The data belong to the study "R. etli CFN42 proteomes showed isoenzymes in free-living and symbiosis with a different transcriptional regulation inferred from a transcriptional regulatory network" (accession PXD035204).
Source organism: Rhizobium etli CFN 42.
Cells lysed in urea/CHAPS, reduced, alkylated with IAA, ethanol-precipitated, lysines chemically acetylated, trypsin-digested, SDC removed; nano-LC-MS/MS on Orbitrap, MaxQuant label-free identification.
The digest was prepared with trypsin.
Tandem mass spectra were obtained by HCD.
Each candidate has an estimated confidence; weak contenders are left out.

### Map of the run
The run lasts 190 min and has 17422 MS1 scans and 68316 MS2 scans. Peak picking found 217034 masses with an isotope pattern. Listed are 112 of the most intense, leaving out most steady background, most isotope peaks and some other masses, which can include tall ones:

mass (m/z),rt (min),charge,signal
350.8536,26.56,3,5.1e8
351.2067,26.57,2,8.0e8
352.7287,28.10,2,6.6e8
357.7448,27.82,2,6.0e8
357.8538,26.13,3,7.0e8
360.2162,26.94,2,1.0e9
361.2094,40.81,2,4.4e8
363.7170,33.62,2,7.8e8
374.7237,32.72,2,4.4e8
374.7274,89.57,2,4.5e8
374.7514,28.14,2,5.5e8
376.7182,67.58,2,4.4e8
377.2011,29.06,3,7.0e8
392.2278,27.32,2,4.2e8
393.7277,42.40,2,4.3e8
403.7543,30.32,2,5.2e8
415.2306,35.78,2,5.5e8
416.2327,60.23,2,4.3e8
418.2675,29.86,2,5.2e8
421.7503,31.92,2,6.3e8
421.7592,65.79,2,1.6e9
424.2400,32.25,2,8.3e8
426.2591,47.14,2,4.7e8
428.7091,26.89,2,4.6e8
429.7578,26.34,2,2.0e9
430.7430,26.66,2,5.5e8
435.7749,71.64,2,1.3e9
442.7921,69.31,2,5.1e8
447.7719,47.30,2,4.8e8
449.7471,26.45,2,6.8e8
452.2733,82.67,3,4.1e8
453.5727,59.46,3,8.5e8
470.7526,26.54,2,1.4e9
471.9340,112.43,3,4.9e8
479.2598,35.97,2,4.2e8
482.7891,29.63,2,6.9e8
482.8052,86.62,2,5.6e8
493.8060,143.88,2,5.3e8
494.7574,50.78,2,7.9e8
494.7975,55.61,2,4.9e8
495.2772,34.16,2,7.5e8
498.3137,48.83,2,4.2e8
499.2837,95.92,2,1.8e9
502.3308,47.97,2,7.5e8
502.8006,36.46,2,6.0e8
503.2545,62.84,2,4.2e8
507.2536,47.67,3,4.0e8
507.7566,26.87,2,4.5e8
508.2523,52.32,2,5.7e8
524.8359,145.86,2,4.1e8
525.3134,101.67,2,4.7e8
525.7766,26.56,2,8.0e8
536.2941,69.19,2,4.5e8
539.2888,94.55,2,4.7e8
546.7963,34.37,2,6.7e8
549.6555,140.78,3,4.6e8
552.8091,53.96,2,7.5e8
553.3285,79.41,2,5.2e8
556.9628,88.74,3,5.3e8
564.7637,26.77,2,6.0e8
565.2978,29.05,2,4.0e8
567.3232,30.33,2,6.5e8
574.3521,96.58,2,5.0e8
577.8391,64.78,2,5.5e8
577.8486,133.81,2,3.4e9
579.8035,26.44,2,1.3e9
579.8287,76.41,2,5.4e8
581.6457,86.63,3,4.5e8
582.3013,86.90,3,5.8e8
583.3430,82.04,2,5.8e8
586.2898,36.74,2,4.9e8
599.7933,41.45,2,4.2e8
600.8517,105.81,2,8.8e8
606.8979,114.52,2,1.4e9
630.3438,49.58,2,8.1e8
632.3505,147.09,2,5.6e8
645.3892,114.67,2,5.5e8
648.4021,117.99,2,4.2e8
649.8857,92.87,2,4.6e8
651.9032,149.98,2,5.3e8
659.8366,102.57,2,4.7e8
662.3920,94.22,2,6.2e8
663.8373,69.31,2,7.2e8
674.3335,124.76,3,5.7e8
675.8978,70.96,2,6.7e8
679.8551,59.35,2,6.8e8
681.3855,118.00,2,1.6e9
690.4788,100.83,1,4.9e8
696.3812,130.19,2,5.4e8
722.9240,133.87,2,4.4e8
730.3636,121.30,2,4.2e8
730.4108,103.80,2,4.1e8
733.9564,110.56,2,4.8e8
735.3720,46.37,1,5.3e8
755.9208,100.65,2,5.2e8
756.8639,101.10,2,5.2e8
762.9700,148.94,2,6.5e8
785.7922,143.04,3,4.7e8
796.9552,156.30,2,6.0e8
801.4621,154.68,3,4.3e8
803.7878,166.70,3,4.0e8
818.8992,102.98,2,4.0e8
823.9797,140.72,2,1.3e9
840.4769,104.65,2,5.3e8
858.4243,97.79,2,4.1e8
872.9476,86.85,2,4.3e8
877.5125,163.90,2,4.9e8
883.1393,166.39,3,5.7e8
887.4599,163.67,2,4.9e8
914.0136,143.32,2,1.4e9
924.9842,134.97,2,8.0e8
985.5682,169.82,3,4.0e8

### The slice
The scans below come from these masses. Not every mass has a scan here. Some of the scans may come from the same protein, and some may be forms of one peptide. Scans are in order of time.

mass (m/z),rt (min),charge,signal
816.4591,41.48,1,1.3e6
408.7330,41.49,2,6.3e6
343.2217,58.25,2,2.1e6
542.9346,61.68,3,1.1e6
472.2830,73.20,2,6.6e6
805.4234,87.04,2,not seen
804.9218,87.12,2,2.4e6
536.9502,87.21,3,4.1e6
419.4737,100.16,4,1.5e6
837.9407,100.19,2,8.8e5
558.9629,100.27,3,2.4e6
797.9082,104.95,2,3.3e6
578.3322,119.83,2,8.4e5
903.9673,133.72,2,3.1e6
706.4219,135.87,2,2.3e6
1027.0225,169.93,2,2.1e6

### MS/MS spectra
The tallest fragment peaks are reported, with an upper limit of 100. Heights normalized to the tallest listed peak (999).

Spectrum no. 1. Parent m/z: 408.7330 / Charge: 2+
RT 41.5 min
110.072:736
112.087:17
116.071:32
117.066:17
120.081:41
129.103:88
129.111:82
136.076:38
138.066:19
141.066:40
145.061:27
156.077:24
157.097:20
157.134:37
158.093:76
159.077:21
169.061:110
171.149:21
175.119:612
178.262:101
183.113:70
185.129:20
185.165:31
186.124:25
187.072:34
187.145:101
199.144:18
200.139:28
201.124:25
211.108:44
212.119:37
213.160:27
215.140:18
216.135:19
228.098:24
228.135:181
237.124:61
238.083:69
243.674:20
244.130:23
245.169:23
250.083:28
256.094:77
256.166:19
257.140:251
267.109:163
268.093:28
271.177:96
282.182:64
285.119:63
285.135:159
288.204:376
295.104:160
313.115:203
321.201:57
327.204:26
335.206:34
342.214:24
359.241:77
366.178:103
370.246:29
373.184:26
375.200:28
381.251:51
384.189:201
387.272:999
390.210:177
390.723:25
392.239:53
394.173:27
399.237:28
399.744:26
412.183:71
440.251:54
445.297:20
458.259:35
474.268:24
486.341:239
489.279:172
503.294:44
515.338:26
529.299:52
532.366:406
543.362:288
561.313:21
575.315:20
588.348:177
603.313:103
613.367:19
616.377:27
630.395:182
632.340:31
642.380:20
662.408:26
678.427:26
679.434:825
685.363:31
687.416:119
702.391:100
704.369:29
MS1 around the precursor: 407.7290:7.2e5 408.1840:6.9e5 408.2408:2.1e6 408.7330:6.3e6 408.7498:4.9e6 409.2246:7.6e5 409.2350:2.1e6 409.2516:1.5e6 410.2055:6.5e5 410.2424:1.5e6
Peptide call: EGSGVVIR (confident)
Protein: Probable serine protease protein (RHE_CH01273, Q2KAQ8)
Peak identities: 387.272 = y3, 175.119 = y1, 288.204 = y2, 543.362 = y5, 486.341 = y4, 313.115 = b4-H2O, 630.395 = y6, 687.416 = y7, 169.061 = b2-H2O, 271.177 = y2-NH3, 256.094 = b3-H2O, 158.093 = y1-NH3, 412.183 = b5-H2O, 187.072 = b2, 335.206 = y7-H2O^2, 370.246 = y3-NH3, 244.130 = internal SGV, 159.077 = a2, 243.674 = y4^2, 613.367 = y6-NH3, 256.166 = internal GVV, 112.087 = immonium R-NH3

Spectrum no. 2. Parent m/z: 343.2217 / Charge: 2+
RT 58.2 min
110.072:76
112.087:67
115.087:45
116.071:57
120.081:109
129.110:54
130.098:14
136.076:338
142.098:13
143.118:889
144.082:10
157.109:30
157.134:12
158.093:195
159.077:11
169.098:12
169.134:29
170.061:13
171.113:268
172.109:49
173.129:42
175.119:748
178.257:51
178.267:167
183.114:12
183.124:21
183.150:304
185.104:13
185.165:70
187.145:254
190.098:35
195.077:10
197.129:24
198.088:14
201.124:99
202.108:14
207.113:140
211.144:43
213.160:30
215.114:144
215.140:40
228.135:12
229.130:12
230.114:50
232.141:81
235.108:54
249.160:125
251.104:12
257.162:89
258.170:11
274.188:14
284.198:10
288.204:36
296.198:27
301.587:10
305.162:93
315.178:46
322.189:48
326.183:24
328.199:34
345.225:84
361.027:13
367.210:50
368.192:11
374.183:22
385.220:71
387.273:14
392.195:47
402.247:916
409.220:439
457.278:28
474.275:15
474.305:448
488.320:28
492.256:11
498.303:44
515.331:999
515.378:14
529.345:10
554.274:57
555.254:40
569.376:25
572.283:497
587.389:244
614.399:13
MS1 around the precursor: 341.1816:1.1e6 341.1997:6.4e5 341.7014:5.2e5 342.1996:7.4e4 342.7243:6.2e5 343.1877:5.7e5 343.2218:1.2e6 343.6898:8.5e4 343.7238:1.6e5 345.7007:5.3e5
Peptide call: AVIGIGR (leaning); or AVLGLGR (doubtful)
The I/L forms fit the peaks equally well.
Protein: Hypothetical conserved protein (RHE_CH00747, Q2KC75)
Peak identities, assuming the first: 515.331 = y5, 402.247 = y4, 143.118 = a2, 175.119 = y1, 171.113 = b2, 158.093 = y1-NH3, 215.114 = y2-NH3, 345.225 = y3, 232.141 = y2, 385.220 = y4-NH3, 185.165 = internal VI-CO, 112.087 = immonium R-NH3, 498.303 = y5-NH3, 328.199 = y3-NH3, 213.160 = internal VI, 157.109 = y1-H2O, 614.399 = y6, 228.135 = internal GIG, 258.170 = y5^2, 284.198 = b3

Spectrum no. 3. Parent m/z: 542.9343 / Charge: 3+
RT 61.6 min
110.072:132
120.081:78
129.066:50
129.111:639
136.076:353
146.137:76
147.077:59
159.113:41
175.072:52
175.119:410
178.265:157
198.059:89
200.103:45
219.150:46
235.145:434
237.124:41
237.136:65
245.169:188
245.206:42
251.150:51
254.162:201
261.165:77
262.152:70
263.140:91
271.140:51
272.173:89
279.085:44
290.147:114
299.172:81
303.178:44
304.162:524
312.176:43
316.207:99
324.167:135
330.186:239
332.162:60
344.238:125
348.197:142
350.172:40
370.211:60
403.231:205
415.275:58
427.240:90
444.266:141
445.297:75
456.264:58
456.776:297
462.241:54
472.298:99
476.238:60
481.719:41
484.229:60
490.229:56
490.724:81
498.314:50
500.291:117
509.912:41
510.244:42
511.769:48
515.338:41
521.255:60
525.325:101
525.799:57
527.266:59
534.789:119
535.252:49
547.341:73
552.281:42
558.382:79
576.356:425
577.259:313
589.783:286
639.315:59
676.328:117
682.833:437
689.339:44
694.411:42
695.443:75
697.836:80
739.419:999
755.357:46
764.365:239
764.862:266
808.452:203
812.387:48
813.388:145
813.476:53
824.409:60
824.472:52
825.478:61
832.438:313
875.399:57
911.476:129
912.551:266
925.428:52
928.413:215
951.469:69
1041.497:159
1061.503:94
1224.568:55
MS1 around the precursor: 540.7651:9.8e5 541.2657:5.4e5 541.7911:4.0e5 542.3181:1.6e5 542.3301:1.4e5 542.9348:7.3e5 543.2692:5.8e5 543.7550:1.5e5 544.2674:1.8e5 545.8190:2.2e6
Peptide call: VYSVHLDHVSADER (confident)
Protein: Endonuclease/exonuclease/phosphatase protein (RHE_CH04066, Q2K2X7)
Peak identities: 304.162 = y2, 682.833 = y12^2, 235.145 = a2, 175.119 = y1, 136.076 = immonium Y, 577.259 = y5, 589.783 = y10^2, 764.862 = y13^2+i, 764.365 = y13^2, 928.413 = y8, 1041.497 = y9, 813.388 = y7, 324.167 = internal SVH, 110.072 = immonium H, 676.328 = y6, 263.140 = b2, 951.469 = b8, 521.255 = y9^2, 332.162 = b3-H2O, 476.238 = b8^2, 639.315 = y11^2, 490.229 = y4, 755.357 = y13-H2O^2, 510.244 = y13^3+i, 509.912 = y13^3, 350.172 = b3

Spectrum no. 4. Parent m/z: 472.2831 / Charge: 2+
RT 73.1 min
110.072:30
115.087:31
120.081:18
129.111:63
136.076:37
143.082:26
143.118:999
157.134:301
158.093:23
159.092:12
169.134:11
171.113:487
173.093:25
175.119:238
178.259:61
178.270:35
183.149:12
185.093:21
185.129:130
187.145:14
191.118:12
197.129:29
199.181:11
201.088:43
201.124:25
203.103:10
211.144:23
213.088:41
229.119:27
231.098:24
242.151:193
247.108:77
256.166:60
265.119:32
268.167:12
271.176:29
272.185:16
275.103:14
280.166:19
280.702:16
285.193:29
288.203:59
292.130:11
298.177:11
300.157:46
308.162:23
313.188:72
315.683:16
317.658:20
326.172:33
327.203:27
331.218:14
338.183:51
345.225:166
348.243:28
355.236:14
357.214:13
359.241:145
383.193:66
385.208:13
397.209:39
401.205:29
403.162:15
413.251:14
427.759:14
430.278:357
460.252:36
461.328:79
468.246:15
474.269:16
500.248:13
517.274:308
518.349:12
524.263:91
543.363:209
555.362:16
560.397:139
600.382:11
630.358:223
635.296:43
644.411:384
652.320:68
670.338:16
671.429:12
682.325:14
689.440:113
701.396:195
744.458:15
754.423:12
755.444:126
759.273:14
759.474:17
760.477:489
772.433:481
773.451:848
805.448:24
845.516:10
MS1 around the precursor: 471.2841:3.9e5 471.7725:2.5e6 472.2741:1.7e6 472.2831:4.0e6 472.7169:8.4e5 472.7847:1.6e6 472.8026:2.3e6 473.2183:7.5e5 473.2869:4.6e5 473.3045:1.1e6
Peptide call: AVETIAAIR (confident)
Protein: Galactonate dehydratase protein (dgoA, Q2K3Y4)
Peak identities: 143.118 = a2, 773.451 = y7, 171.113 = b2, 644.411 = y6, 430.278 = y4, 157.134 = internal IA-CO, 175.119 = y1, 543.363 = y5, 359.241 = y3, 185.129 = internal IA, 755.444 = y7-H2O, 383.193 = b4-H2O, 256.166 = internal IAA, 288.203 = y2, 300.157 = b3, 213.088 = internal ET-H2O, 115.087 = internal AA-CO, 271.176 = y2-NH3, 401.205 = b4, 229.119 = internal VE, 143.082 = internal AA, 201.124 = internal VE-CO, 231.098 = internal ET, 158.093 = y1-NH3, 272.185 = y5^2, 427.759 = y8-H2O^2, 413.251 = y4-NH3, 357.214 = internal TIAA, 203.103 = internal ET-CO

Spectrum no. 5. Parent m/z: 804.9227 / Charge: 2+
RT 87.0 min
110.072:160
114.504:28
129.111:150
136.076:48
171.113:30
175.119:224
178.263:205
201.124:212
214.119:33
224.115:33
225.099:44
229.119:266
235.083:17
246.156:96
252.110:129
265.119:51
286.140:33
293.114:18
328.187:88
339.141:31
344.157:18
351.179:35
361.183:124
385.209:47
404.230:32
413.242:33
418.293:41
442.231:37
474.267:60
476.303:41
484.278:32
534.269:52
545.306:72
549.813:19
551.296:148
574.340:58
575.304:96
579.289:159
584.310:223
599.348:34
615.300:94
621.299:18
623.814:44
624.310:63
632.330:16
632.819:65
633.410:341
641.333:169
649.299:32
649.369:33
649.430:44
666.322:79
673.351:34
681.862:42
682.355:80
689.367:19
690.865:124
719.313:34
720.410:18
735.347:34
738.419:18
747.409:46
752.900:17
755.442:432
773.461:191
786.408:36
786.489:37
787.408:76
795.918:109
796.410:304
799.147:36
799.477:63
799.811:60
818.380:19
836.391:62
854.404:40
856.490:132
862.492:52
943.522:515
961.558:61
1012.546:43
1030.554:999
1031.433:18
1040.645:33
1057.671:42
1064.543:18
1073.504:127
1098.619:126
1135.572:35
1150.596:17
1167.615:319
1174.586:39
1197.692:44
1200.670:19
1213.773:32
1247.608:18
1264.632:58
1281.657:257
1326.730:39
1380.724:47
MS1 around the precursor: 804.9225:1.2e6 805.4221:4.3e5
Peptide call: DIVNHSSTPIALGER (confident)
Protein: Galactonate dehydratase protein (dgoA, Q2K3Y4)
Peak identities: 1030.554 = y10, 943.522 = y9, 755.442 = y7, 1167.615 = y11, 796.410 = parent-NH3^2, 229.119 = b2, 1281.657 = y12, 175.119 = y1, 584.310 = y11^2, 201.124 = a2, 641.333 = y12^2, 110.072 = immonium H, 579.289 = b5, 551.296 = a5, 856.490 = y8, 252.110 = internal NH, 361.183 = y3, 690.865 = y13^2, 795.918 = parent-H2O^2, 575.304 = y11-H2O^2, 328.187 = b3, 682.355 = y13-NH3^2, 666.322 = b6, 545.306 = y5, 632.819 = y12-NH3^2, 836.391 = b8-H2O, 474.267 = y4, 1264.632 = y12-NH3, 1380.724 = y13, 747.409 = y14^2, 225.099 = internal HS, 1012.546 = y10-H2O, 681.862 = y13-H2O^2, 854.404 = b8, 442.231 = b4, 1135.572 = b11, 351.179 = internal VNH, 735.347 = b7-H2O, 214.119 = internal VN, 224.115 = internal NH-CO, 286.140 = internal STP, 649.299 = b6-NH3, 339.141 = internal NHS, 171.113 = internal LG, 1064.543 = b10, 344.157 = y3-NH3, 738.419 = y7-NH3, 1150.596 = y11-NH3, 632.330 = y12-H2O^2

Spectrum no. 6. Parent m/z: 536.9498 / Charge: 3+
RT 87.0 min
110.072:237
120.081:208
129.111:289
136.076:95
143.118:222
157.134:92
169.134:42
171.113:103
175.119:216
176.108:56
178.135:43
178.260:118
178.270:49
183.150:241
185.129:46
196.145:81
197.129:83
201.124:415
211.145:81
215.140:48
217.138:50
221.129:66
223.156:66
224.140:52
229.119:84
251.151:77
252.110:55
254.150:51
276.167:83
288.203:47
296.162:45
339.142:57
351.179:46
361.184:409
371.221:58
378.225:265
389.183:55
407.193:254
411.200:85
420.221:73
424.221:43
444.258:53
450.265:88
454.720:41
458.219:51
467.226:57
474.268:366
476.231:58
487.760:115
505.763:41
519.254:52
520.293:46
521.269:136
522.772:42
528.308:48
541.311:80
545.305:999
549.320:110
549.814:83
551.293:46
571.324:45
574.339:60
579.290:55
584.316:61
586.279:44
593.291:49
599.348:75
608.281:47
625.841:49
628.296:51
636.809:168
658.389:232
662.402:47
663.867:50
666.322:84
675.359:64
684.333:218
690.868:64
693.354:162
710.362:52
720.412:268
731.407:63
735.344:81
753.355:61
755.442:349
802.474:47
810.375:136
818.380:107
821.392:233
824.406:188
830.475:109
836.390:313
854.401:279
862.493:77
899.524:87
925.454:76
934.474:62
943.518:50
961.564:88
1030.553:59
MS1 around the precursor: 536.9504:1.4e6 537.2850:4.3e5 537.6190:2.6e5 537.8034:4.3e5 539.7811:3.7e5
Same neutral mass as scan 5, at another charge and at about the same time. The peaks in common include scan 5's y3, y4, y5, y7, y9, y10, y11^2 and y13^2.
Peptide call: DIVNHSSTPIALGER (confident)
Protein: Galactonate dehydratase protein (dgoA, Q2K3Y4)
Peak identities: 545.305 = y5, 201.124 = a2, 361.184 = y3, 474.268 = y4, 755.442 = y7, 836.390 = b8-H2O, 854.401 = b8, 378.225 = y7^2, 183.150 = internal PI-CO, 110.072 = immonium H, 658.389 = y6, 143.118 = internal LG-CO, 175.119 = y1, 171.113 = internal LG, 157.134 = internal IA-CO, 229.119 = b2, 666.322 = b6, 211.145 = internal PI, 735.344 = b7-H2O, 690.868 = y13^2, 584.316 = y11^2, 753.355 = b7, 1030.553 = y10, 476.231 = b9^2, 467.226 = b9-H2O^2, 339.142 = internal NHS, 579.290 = b5, 252.110 = internal NH, 943.518 = y9, 351.179 = internal VNH, 185.129 = internal IA, 551.293 = a5, 424.221 = b4-H2O

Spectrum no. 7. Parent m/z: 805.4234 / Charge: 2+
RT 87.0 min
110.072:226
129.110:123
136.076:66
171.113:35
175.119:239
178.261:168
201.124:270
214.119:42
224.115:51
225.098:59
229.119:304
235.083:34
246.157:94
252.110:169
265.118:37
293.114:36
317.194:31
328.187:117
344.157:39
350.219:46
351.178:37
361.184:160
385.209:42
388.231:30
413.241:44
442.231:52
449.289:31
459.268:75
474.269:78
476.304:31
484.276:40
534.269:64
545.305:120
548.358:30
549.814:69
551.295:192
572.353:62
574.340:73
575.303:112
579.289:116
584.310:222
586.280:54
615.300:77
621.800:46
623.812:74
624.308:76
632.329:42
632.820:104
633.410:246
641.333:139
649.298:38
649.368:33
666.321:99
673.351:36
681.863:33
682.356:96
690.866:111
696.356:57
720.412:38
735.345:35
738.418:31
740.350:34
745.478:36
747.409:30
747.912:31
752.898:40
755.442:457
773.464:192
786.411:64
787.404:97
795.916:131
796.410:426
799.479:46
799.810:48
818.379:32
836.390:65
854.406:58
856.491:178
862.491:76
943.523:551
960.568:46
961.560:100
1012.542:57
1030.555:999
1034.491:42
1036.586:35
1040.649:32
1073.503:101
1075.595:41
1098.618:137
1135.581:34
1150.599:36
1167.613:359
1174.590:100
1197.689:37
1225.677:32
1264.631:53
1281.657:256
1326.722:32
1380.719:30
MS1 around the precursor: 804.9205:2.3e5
Peptide call: DIVNHSSTPIALGER with an M+1 precursor (confident)
Protein: Galactonate dehydratase protein (dgoA, Q2K3Y4)
Peak identities: 1030.555 = y10, 943.523 = y9, 755.442 = y7, 796.410 = parent-NH3^2, 1167.613 = y11, 229.119 = b2, 201.124 = a2, 1281.657 = y12, 175.119 = y1, 110.072 = immonium H, 584.310 = y11^2, 551.295 = a5, 856.491 = y8, 252.110 = internal NH, 361.184 = y3, 641.333 = y12^2, 795.916 = parent-H2O^2, 545.305 = y5, 328.187 = b3, 579.289 = b5, 575.303 = y11-H2O^2, 690.866 = y13^2, 632.820 = y12-NH3^2, 666.321 = b6, 682.356 = y13-NH3^2, 474.269 = y4, 836.390 = b8-H2O, 225.098 = internal HS, 854.406 = b8, 1012.542 = y10-H2O, 1264.631 = y12-NH3, 442.231 = b4, 224.115 = internal NH-CO, 214.119 = internal VN, 632.329 = y12-H2O^2, 344.157 = y3-NH3, 649.298 = b6-NH3, 351.178 = internal VNH, 735.345 = b7-H2O, 171.113 = internal LG, 1135.581 = b11, 681.863 = y13-H2O^2, 747.912 = y14^2+i, 738.418 = y7-NH3, 1380.719 = y13, 747.409 = y14^2

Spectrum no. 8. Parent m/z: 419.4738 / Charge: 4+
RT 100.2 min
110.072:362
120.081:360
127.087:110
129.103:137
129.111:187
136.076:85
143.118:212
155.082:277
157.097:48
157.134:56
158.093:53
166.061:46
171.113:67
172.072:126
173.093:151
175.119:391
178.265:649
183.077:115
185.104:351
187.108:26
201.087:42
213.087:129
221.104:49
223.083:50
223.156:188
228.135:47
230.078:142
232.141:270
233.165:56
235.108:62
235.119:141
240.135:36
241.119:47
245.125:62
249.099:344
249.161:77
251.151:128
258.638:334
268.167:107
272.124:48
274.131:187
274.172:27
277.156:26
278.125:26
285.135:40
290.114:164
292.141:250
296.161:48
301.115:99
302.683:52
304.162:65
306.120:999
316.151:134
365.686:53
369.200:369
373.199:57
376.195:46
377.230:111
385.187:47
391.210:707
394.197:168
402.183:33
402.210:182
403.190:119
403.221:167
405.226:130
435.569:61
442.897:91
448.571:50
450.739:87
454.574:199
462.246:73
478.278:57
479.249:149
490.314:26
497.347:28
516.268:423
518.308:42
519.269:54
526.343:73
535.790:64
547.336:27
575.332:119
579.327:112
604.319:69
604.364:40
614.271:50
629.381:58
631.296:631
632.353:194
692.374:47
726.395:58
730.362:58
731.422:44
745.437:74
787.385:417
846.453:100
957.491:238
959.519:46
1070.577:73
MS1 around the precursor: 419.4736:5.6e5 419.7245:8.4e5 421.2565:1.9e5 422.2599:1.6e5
Peptide call: EAIGPHIGIGVDFHGR (confident)
Protein: Galactonate dehydratase protein (dgoA, Q2K3Y4)
Peak identities: 631.296 = y5, 516.268 = y4, 787.385 = y7, 175.119 = y1, 369.200 = y3, 110.072 = immonium H, 120.081 = immonium F, 185.104 = y3^2, 258.638 = y4^2, 155.082 = internal GP, 232.141 = y2, 292.141 = internal GPH, 957.491 = y9, 143.118 = internal IG-CO, 454.574 = y13^3, 223.156 = internal HI-CO, 394.197 = y7^2, 173.093 = a2, 479.249 = y9^2, 235.119 = internal PH, 129.103 = internal GV-CO, 316.151 = y5^2, 405.226 = internal IGPH, 251.151 = internal HI, 575.332 = internal PHIGIG, 183.077 = b2-H2O, 127.087 = internal GP-CO, 268.167 = internal IGP, 450.739 = y8^2, 1070.577 = y10, 604.319 = y11^2, 171.113 = internal IG, 535.790 = y10^2, 435.569 = y12^3, 730.362 = y6, 365.686 = y6^2, 158.093 = y1-NH3, 614.271 = y5-NH3, 296.161 = b3-H2O, 272.124 = internal GVD, 157.097 = internal GV, 228.135 = internal GIG, 385.187 = y7-H2O^2, 201.087 = b2, 518.308 = internal PHIGI, 285.135 = internal FH

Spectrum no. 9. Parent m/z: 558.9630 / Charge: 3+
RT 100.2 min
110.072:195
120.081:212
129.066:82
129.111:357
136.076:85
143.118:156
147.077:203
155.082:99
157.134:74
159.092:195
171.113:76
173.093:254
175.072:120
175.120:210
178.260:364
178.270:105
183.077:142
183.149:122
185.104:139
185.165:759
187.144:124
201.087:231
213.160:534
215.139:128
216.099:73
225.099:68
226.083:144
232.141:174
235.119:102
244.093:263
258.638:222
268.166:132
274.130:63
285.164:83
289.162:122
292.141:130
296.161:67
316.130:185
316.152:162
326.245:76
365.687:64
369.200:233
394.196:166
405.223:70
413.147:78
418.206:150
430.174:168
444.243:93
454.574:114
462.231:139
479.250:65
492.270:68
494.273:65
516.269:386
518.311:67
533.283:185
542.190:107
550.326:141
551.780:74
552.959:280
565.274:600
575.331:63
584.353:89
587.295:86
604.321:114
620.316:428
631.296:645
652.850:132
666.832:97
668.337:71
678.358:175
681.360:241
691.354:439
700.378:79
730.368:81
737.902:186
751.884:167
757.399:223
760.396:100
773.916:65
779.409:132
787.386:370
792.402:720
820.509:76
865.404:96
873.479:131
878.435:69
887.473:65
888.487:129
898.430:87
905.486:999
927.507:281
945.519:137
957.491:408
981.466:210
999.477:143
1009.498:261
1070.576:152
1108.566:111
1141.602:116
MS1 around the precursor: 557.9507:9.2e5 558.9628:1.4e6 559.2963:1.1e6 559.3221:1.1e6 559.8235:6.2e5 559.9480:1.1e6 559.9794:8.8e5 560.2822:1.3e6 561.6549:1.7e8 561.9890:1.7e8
Same neutral mass as scan 8, in a different charge state and at about the same time. Recurring here: that scan's y6^2, y7, y7^2, y9, y9^2, y10, y11^2 and y13^3.
Peptide call: EAIGPHIGIGVDFHGR (confident)
Protein: Galactonate dehydratase protein (dgoA, Q2K3Y4)
Peak identities: 631.296 = y5, 957.491 = y9, 516.269 = y4, 787.386 = y7, 927.507 = b10-H2O, 552.959 = parent-H2O^3, 173.093 = a2, 681.360 = y13^2, 369.200 = y3, 201.087 = b2, 757.399 = b8-H2O, 258.638 = y4^2, 120.081 = immonium F, 175.120 = y1, 110.072 = immonium H, 737.902 = y14^2, 232.141 = y2, 394.196 = y7^2, 316.152 = y5^2, 1070.576 = y10, 183.077 = b2-H2O, 185.104 = y3^2, 945.519 = b10, 268.166 = internal IGP, 652.850 = y12^2, 292.141 = internal GPH, 888.487 = b9, 1141.602 = b12-H2O, 604.321 = y11^2, 454.574 = y13^3, 587.295 = b6-H2O, 730.368 = y6, 700.378 = b7-H2O, 405.223 = internal IGPH, 492.270 = y14^3, 296.161 = b3-H2O, 518.311 = internal PHIGI, 479.250 = y9^2, 365.687 = y6^2, 575.331 = internal PHIGIG

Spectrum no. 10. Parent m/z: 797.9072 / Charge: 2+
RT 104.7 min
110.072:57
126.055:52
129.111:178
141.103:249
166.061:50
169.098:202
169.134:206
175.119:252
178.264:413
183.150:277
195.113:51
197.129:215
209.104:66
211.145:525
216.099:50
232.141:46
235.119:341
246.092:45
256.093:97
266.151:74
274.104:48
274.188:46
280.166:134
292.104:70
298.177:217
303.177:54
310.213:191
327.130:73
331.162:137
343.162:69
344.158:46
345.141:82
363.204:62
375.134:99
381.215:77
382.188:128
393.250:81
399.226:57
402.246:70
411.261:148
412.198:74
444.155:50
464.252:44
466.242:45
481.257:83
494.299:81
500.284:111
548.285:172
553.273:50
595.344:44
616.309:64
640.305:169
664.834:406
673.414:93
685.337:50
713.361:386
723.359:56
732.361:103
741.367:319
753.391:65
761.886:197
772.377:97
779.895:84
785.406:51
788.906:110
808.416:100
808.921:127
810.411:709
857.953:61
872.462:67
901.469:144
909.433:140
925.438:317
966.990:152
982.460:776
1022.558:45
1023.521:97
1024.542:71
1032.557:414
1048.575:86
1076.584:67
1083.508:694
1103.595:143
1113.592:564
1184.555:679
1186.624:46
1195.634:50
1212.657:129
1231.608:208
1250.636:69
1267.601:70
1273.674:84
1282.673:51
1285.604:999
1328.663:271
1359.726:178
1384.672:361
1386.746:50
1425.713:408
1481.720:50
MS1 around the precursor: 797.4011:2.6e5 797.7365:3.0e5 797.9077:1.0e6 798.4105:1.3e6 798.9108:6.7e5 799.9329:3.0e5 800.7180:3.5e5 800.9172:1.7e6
Peptide call: LPVTTTGN(deam)GLSSYAGR (confident)
Protein: Probable sugar ABC transporter, ATP-binding protein (RHE_CH01726, Q2K9G5)
Peak identities: 1285.604 = y13, 982.460 = y10, 810.411 = y8, 1083.508 = y11, 1184.555 = y12, 211.145 = b2, 1384.672 = y14, 741.367 = y15^2, 925.438 = y9, 183.150 = a2, 175.119 = y1, 298.177 = internal PVT, 197.129 = internal PV, 169.134 = internal PV-CO, 310.213 = b3, 640.305 = y6, 411.261 = b4, 280.166 = internal PVT-H2O, 788.906 = parent-H2O^2, 732.361 = y15-H2O^2, 256.093 = internal TGN(deam)-H2O, 393.250 = b4-H2O, 494.299 = b5-H2O, 1267.601 = y13-H2O, 343.162 = internal GN(deam)GL, 753.391 = y7, 399.226 = internal PVTT, 303.177 = y3, 785.406 = b8, 1481.720 = y15, 553.273 = y5, 274.104 = internal TGN(deam), 232.141 = y2, 466.242 = y4, 595.344 = b6-H2O

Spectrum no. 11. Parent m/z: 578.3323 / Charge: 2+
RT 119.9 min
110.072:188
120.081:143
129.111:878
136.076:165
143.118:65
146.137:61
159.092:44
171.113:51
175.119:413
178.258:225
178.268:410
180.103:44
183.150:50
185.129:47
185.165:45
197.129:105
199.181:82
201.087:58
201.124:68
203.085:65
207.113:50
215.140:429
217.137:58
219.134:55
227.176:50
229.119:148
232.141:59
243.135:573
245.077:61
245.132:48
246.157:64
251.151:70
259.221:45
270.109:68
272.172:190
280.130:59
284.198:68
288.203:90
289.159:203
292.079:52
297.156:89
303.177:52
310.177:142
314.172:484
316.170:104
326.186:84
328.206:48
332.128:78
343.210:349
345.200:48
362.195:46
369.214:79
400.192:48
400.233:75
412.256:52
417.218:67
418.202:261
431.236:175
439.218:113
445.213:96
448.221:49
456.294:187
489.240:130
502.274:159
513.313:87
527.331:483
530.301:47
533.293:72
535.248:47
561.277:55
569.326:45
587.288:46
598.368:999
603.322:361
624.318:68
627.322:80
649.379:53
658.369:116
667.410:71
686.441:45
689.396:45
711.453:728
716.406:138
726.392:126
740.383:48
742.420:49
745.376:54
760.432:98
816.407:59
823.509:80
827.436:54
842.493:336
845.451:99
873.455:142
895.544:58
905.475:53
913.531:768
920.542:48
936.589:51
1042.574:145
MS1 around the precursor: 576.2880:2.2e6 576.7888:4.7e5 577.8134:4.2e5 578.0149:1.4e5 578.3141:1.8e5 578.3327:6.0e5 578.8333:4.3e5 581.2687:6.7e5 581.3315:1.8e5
Peptide call: LEAMLAAIPAR (confident)
Protein: Hypothetical conserved protein (RHE_CH00747, Q2KC75)
Peak identities: 598.368 = y6, 913.531 = y9, 711.453 = y7, 243.135 = b2, 314.172 = b3, 527.331 = y5, 215.140 = a2, 175.119 = y1, 343.210 = y3, 842.493 = y8, 456.294 = y4, 1042.574 = y10, 316.170 = internal AML, 445.213 = b4, 326.186 = y3-NH3, 332.128 = internal EAM, 417.218 = a4, 203.085 = internal AM, 246.157 = y2, 201.087 = internal EA, 217.137 = internal ML-CO, 245.132 = internal ML, 185.129 = internal LA, 569.326 = parent-H2O^2

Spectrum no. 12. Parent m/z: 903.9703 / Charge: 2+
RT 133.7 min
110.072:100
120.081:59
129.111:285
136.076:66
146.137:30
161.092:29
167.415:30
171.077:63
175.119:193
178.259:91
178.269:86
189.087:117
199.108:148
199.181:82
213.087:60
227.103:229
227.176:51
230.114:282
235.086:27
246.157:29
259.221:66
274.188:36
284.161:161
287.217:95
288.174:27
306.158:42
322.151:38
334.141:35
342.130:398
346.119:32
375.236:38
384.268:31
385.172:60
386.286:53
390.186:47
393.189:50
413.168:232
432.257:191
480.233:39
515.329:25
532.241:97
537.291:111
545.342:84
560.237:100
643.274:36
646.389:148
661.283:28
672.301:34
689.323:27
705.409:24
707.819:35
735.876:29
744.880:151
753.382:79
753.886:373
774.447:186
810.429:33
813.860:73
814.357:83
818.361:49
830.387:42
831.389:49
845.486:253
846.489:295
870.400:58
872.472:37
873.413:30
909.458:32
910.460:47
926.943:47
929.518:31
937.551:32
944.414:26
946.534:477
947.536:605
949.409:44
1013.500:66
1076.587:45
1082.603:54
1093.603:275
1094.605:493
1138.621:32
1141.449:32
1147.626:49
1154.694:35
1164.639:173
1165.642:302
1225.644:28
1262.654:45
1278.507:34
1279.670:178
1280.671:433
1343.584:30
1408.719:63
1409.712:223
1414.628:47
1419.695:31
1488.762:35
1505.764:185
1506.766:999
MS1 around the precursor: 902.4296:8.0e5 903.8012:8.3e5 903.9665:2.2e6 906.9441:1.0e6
Peptide call: STIPEDAFTAQTLGTVR (confident)
Protein: Probable serine protease protein (RHE_CH01273, Q2KAQ8)
Peak identities: 946.534 = y9, 342.130 = internal PED, 1093.603 = y10, 845.486 = y8, 413.168 = internal PEDA, 175.119 = y1, 432.257 = y4, 774.447 = y7, 1505.764 = y14, 1279.670 = y12, 1164.639 = y11, 284.161 = b3-H2O, 646.389 = y6, 189.087 = b2, 560.237 = internal PEDAF, 545.342 = y5, 753.382 = y14^2, 1408.719 = y13, 171.077 = b2-H2O, 120.081 = immonium F, 375.236 = y3, 274.188 = y2, 334.141 = internal DAF, 161.092 = a2, 661.283 = internal PEDAFT

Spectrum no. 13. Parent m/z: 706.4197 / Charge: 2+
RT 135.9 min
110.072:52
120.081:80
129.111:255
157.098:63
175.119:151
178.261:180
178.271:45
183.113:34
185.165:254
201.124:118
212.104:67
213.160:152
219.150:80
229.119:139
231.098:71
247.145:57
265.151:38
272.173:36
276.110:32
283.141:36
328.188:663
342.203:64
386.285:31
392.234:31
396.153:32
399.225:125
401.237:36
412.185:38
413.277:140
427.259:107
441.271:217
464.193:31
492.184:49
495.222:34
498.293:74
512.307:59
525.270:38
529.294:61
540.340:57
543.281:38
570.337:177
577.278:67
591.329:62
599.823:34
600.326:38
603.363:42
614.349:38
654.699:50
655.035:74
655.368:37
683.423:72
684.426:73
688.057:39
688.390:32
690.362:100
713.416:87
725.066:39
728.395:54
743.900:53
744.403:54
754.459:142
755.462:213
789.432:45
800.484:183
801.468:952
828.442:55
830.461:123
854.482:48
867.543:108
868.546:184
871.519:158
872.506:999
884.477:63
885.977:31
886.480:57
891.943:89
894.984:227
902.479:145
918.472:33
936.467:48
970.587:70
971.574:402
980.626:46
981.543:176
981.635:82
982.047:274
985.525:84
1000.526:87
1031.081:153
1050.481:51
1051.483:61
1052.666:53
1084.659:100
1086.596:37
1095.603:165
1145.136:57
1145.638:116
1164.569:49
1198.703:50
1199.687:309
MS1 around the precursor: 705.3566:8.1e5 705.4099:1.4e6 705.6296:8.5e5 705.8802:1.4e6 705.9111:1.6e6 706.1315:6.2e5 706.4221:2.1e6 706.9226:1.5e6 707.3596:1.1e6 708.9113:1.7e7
Peptide call: GATEALIAIPGGAIR with an M+2 precursor (leaning)
Protein: Endonuclease/exonuclease/phosphatase protein (RHE_CH04066, Q2K2X7), if the peptide is right
Peak identities: 755.462 = y8+i, 868.546 = y9+i, 570.337 = y6, 175.119 = y1, 754.459 = y8, 867.543 = y9, 981.635 = y10+i, 684.426 = y7+i, 683.423 = y7, 212.104 = b3-H2O, 980.626 = y10, 543.281 = b6, 525.270 = b6-H2O, 412.185 = b5-H2O

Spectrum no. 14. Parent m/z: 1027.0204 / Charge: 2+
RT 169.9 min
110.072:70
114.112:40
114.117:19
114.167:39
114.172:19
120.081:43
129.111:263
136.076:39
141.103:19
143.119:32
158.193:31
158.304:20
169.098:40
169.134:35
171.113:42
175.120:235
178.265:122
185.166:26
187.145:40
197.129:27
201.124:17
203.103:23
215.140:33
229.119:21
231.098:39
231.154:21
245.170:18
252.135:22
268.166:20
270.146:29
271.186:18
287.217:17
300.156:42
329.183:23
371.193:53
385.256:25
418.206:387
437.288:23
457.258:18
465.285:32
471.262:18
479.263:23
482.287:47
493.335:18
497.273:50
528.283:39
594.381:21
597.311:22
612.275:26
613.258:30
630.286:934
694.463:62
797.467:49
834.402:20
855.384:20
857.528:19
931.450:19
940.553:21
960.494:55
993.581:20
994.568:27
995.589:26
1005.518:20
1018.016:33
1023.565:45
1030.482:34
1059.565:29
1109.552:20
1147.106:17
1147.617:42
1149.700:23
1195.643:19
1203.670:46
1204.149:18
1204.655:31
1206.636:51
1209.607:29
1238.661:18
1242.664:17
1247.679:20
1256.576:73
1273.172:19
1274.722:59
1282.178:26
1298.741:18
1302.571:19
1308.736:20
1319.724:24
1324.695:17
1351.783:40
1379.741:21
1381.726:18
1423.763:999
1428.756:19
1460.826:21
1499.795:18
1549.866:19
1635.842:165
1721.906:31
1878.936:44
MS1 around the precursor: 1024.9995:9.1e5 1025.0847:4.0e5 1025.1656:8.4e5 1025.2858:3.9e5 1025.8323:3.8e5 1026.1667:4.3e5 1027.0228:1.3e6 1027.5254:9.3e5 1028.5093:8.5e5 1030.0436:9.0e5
Peptide call: (pyro)-QVIFGIRPEALTDPDGADR (fairly confident)
Protein: Probable sugar ABC transporter, ATP-binding protein (RHE_CH01726, Q2K9G5)
Peak identities: 1423.763 = b13, 630.286 = y6, 418.206 = y4, 175.120 = y1, 1635.842 = b15, 1256.576 = y12, 797.467 = b7, 1023.565 = b9, 1878.936 = b18, 120.081 = immonium F, 171.113 = internal GI, 187.145 = internal LT-CO, 528.283 = b5, 1030.482 = y10, 215.140 = internal LT, 1018.016 = parent-H2O^2, 143.119 = internal GI-CO, 613.258 = y6-NH3, 197.129 = internal LT-H2O, 612.275 = y6-H2O, 1308.736 = b12, 931.450 = b18-NH3^2, 471.262 = b4

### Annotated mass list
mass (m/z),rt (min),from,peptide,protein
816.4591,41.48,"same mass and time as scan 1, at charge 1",EGSGVVIR,Probable serine protease protein (Q2KAQ8)
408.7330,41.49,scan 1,EGSGVVIR,Probable serine protease protein (Q2KAQ8)
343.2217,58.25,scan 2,AVIGIGR (I or L uncertain),Hypothetical conserved protein (Q2KC75)
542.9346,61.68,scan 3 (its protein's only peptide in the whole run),VYSVHLDHVSADER,Endonuclease/exonuclease/phosphatase protein (Q2K2X7) (rests on one peptide)
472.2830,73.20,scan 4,AVETIAAIR,dgoA
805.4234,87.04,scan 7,DIVNHSSTPIALGER with an M+1 precursor,dgoA
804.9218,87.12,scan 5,DIVNHSSTPIALGER,dgoA
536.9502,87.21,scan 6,DIVNHSSTPIALGER,dgoA
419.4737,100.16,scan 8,EAIGPHIGIGVDFHGR,dgoA
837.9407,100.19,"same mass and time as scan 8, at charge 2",EAIGPHIGIGVDFHGR,dgoA
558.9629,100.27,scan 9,EAIGPHIGIGVDFHGR,dgoA
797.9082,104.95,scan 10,LPVTTTGN(deam)GLSSYAGR,"Probable sugar ABC transporter, ATP-binding protein (Q2K9G5)"
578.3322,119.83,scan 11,LEAMLAAIPAR,Hypothetical conserved protein (Q2KC75)
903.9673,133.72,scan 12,STIPEDAFTAQTLGTVR,Probable serine protease protein (Q2KAQ8)
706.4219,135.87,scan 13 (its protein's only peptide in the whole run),GATEALIAIPGGAIR with an M+2 precursor (uncertain),"Endonuclease/exonuclease/phosphatase protein (Q2K2X7), if the peptide is right (rests on one peptide)"
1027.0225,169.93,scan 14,(pyro)-QVIFGIRPEALTDPDGADR,"Probable sugar ABC transporter, ATP-binding protein (Q2K9G5)"

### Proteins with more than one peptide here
- Scans 1 and 12: 2 peptides of Probable serine protease protein (RHE_CH01273, Q2KAQ8). These scans cover residues 15-39 of its 301 residues.
- Scans 2 and 11: 2 peptides of Hypothetical conserved protein (RHE_CH00747, Q2KC75). These scans cover residues 69-79 and 113-119 of its 267 residues.
- Scans 4, 5, 6, 7, 8 and 9: 3 peptides of Galactonate dehydratase protein (dgoA, Q2K3Y4). These scans cover residues 163-187 and 222-236 of its 382 residues.
- Scans 10 and 14: 2 peptides of Probable sugar ABC transporter, ATP-binding protein (RHE_CH01726, Q2K9G5). These scans cover residues 267-301 of its 371 residues.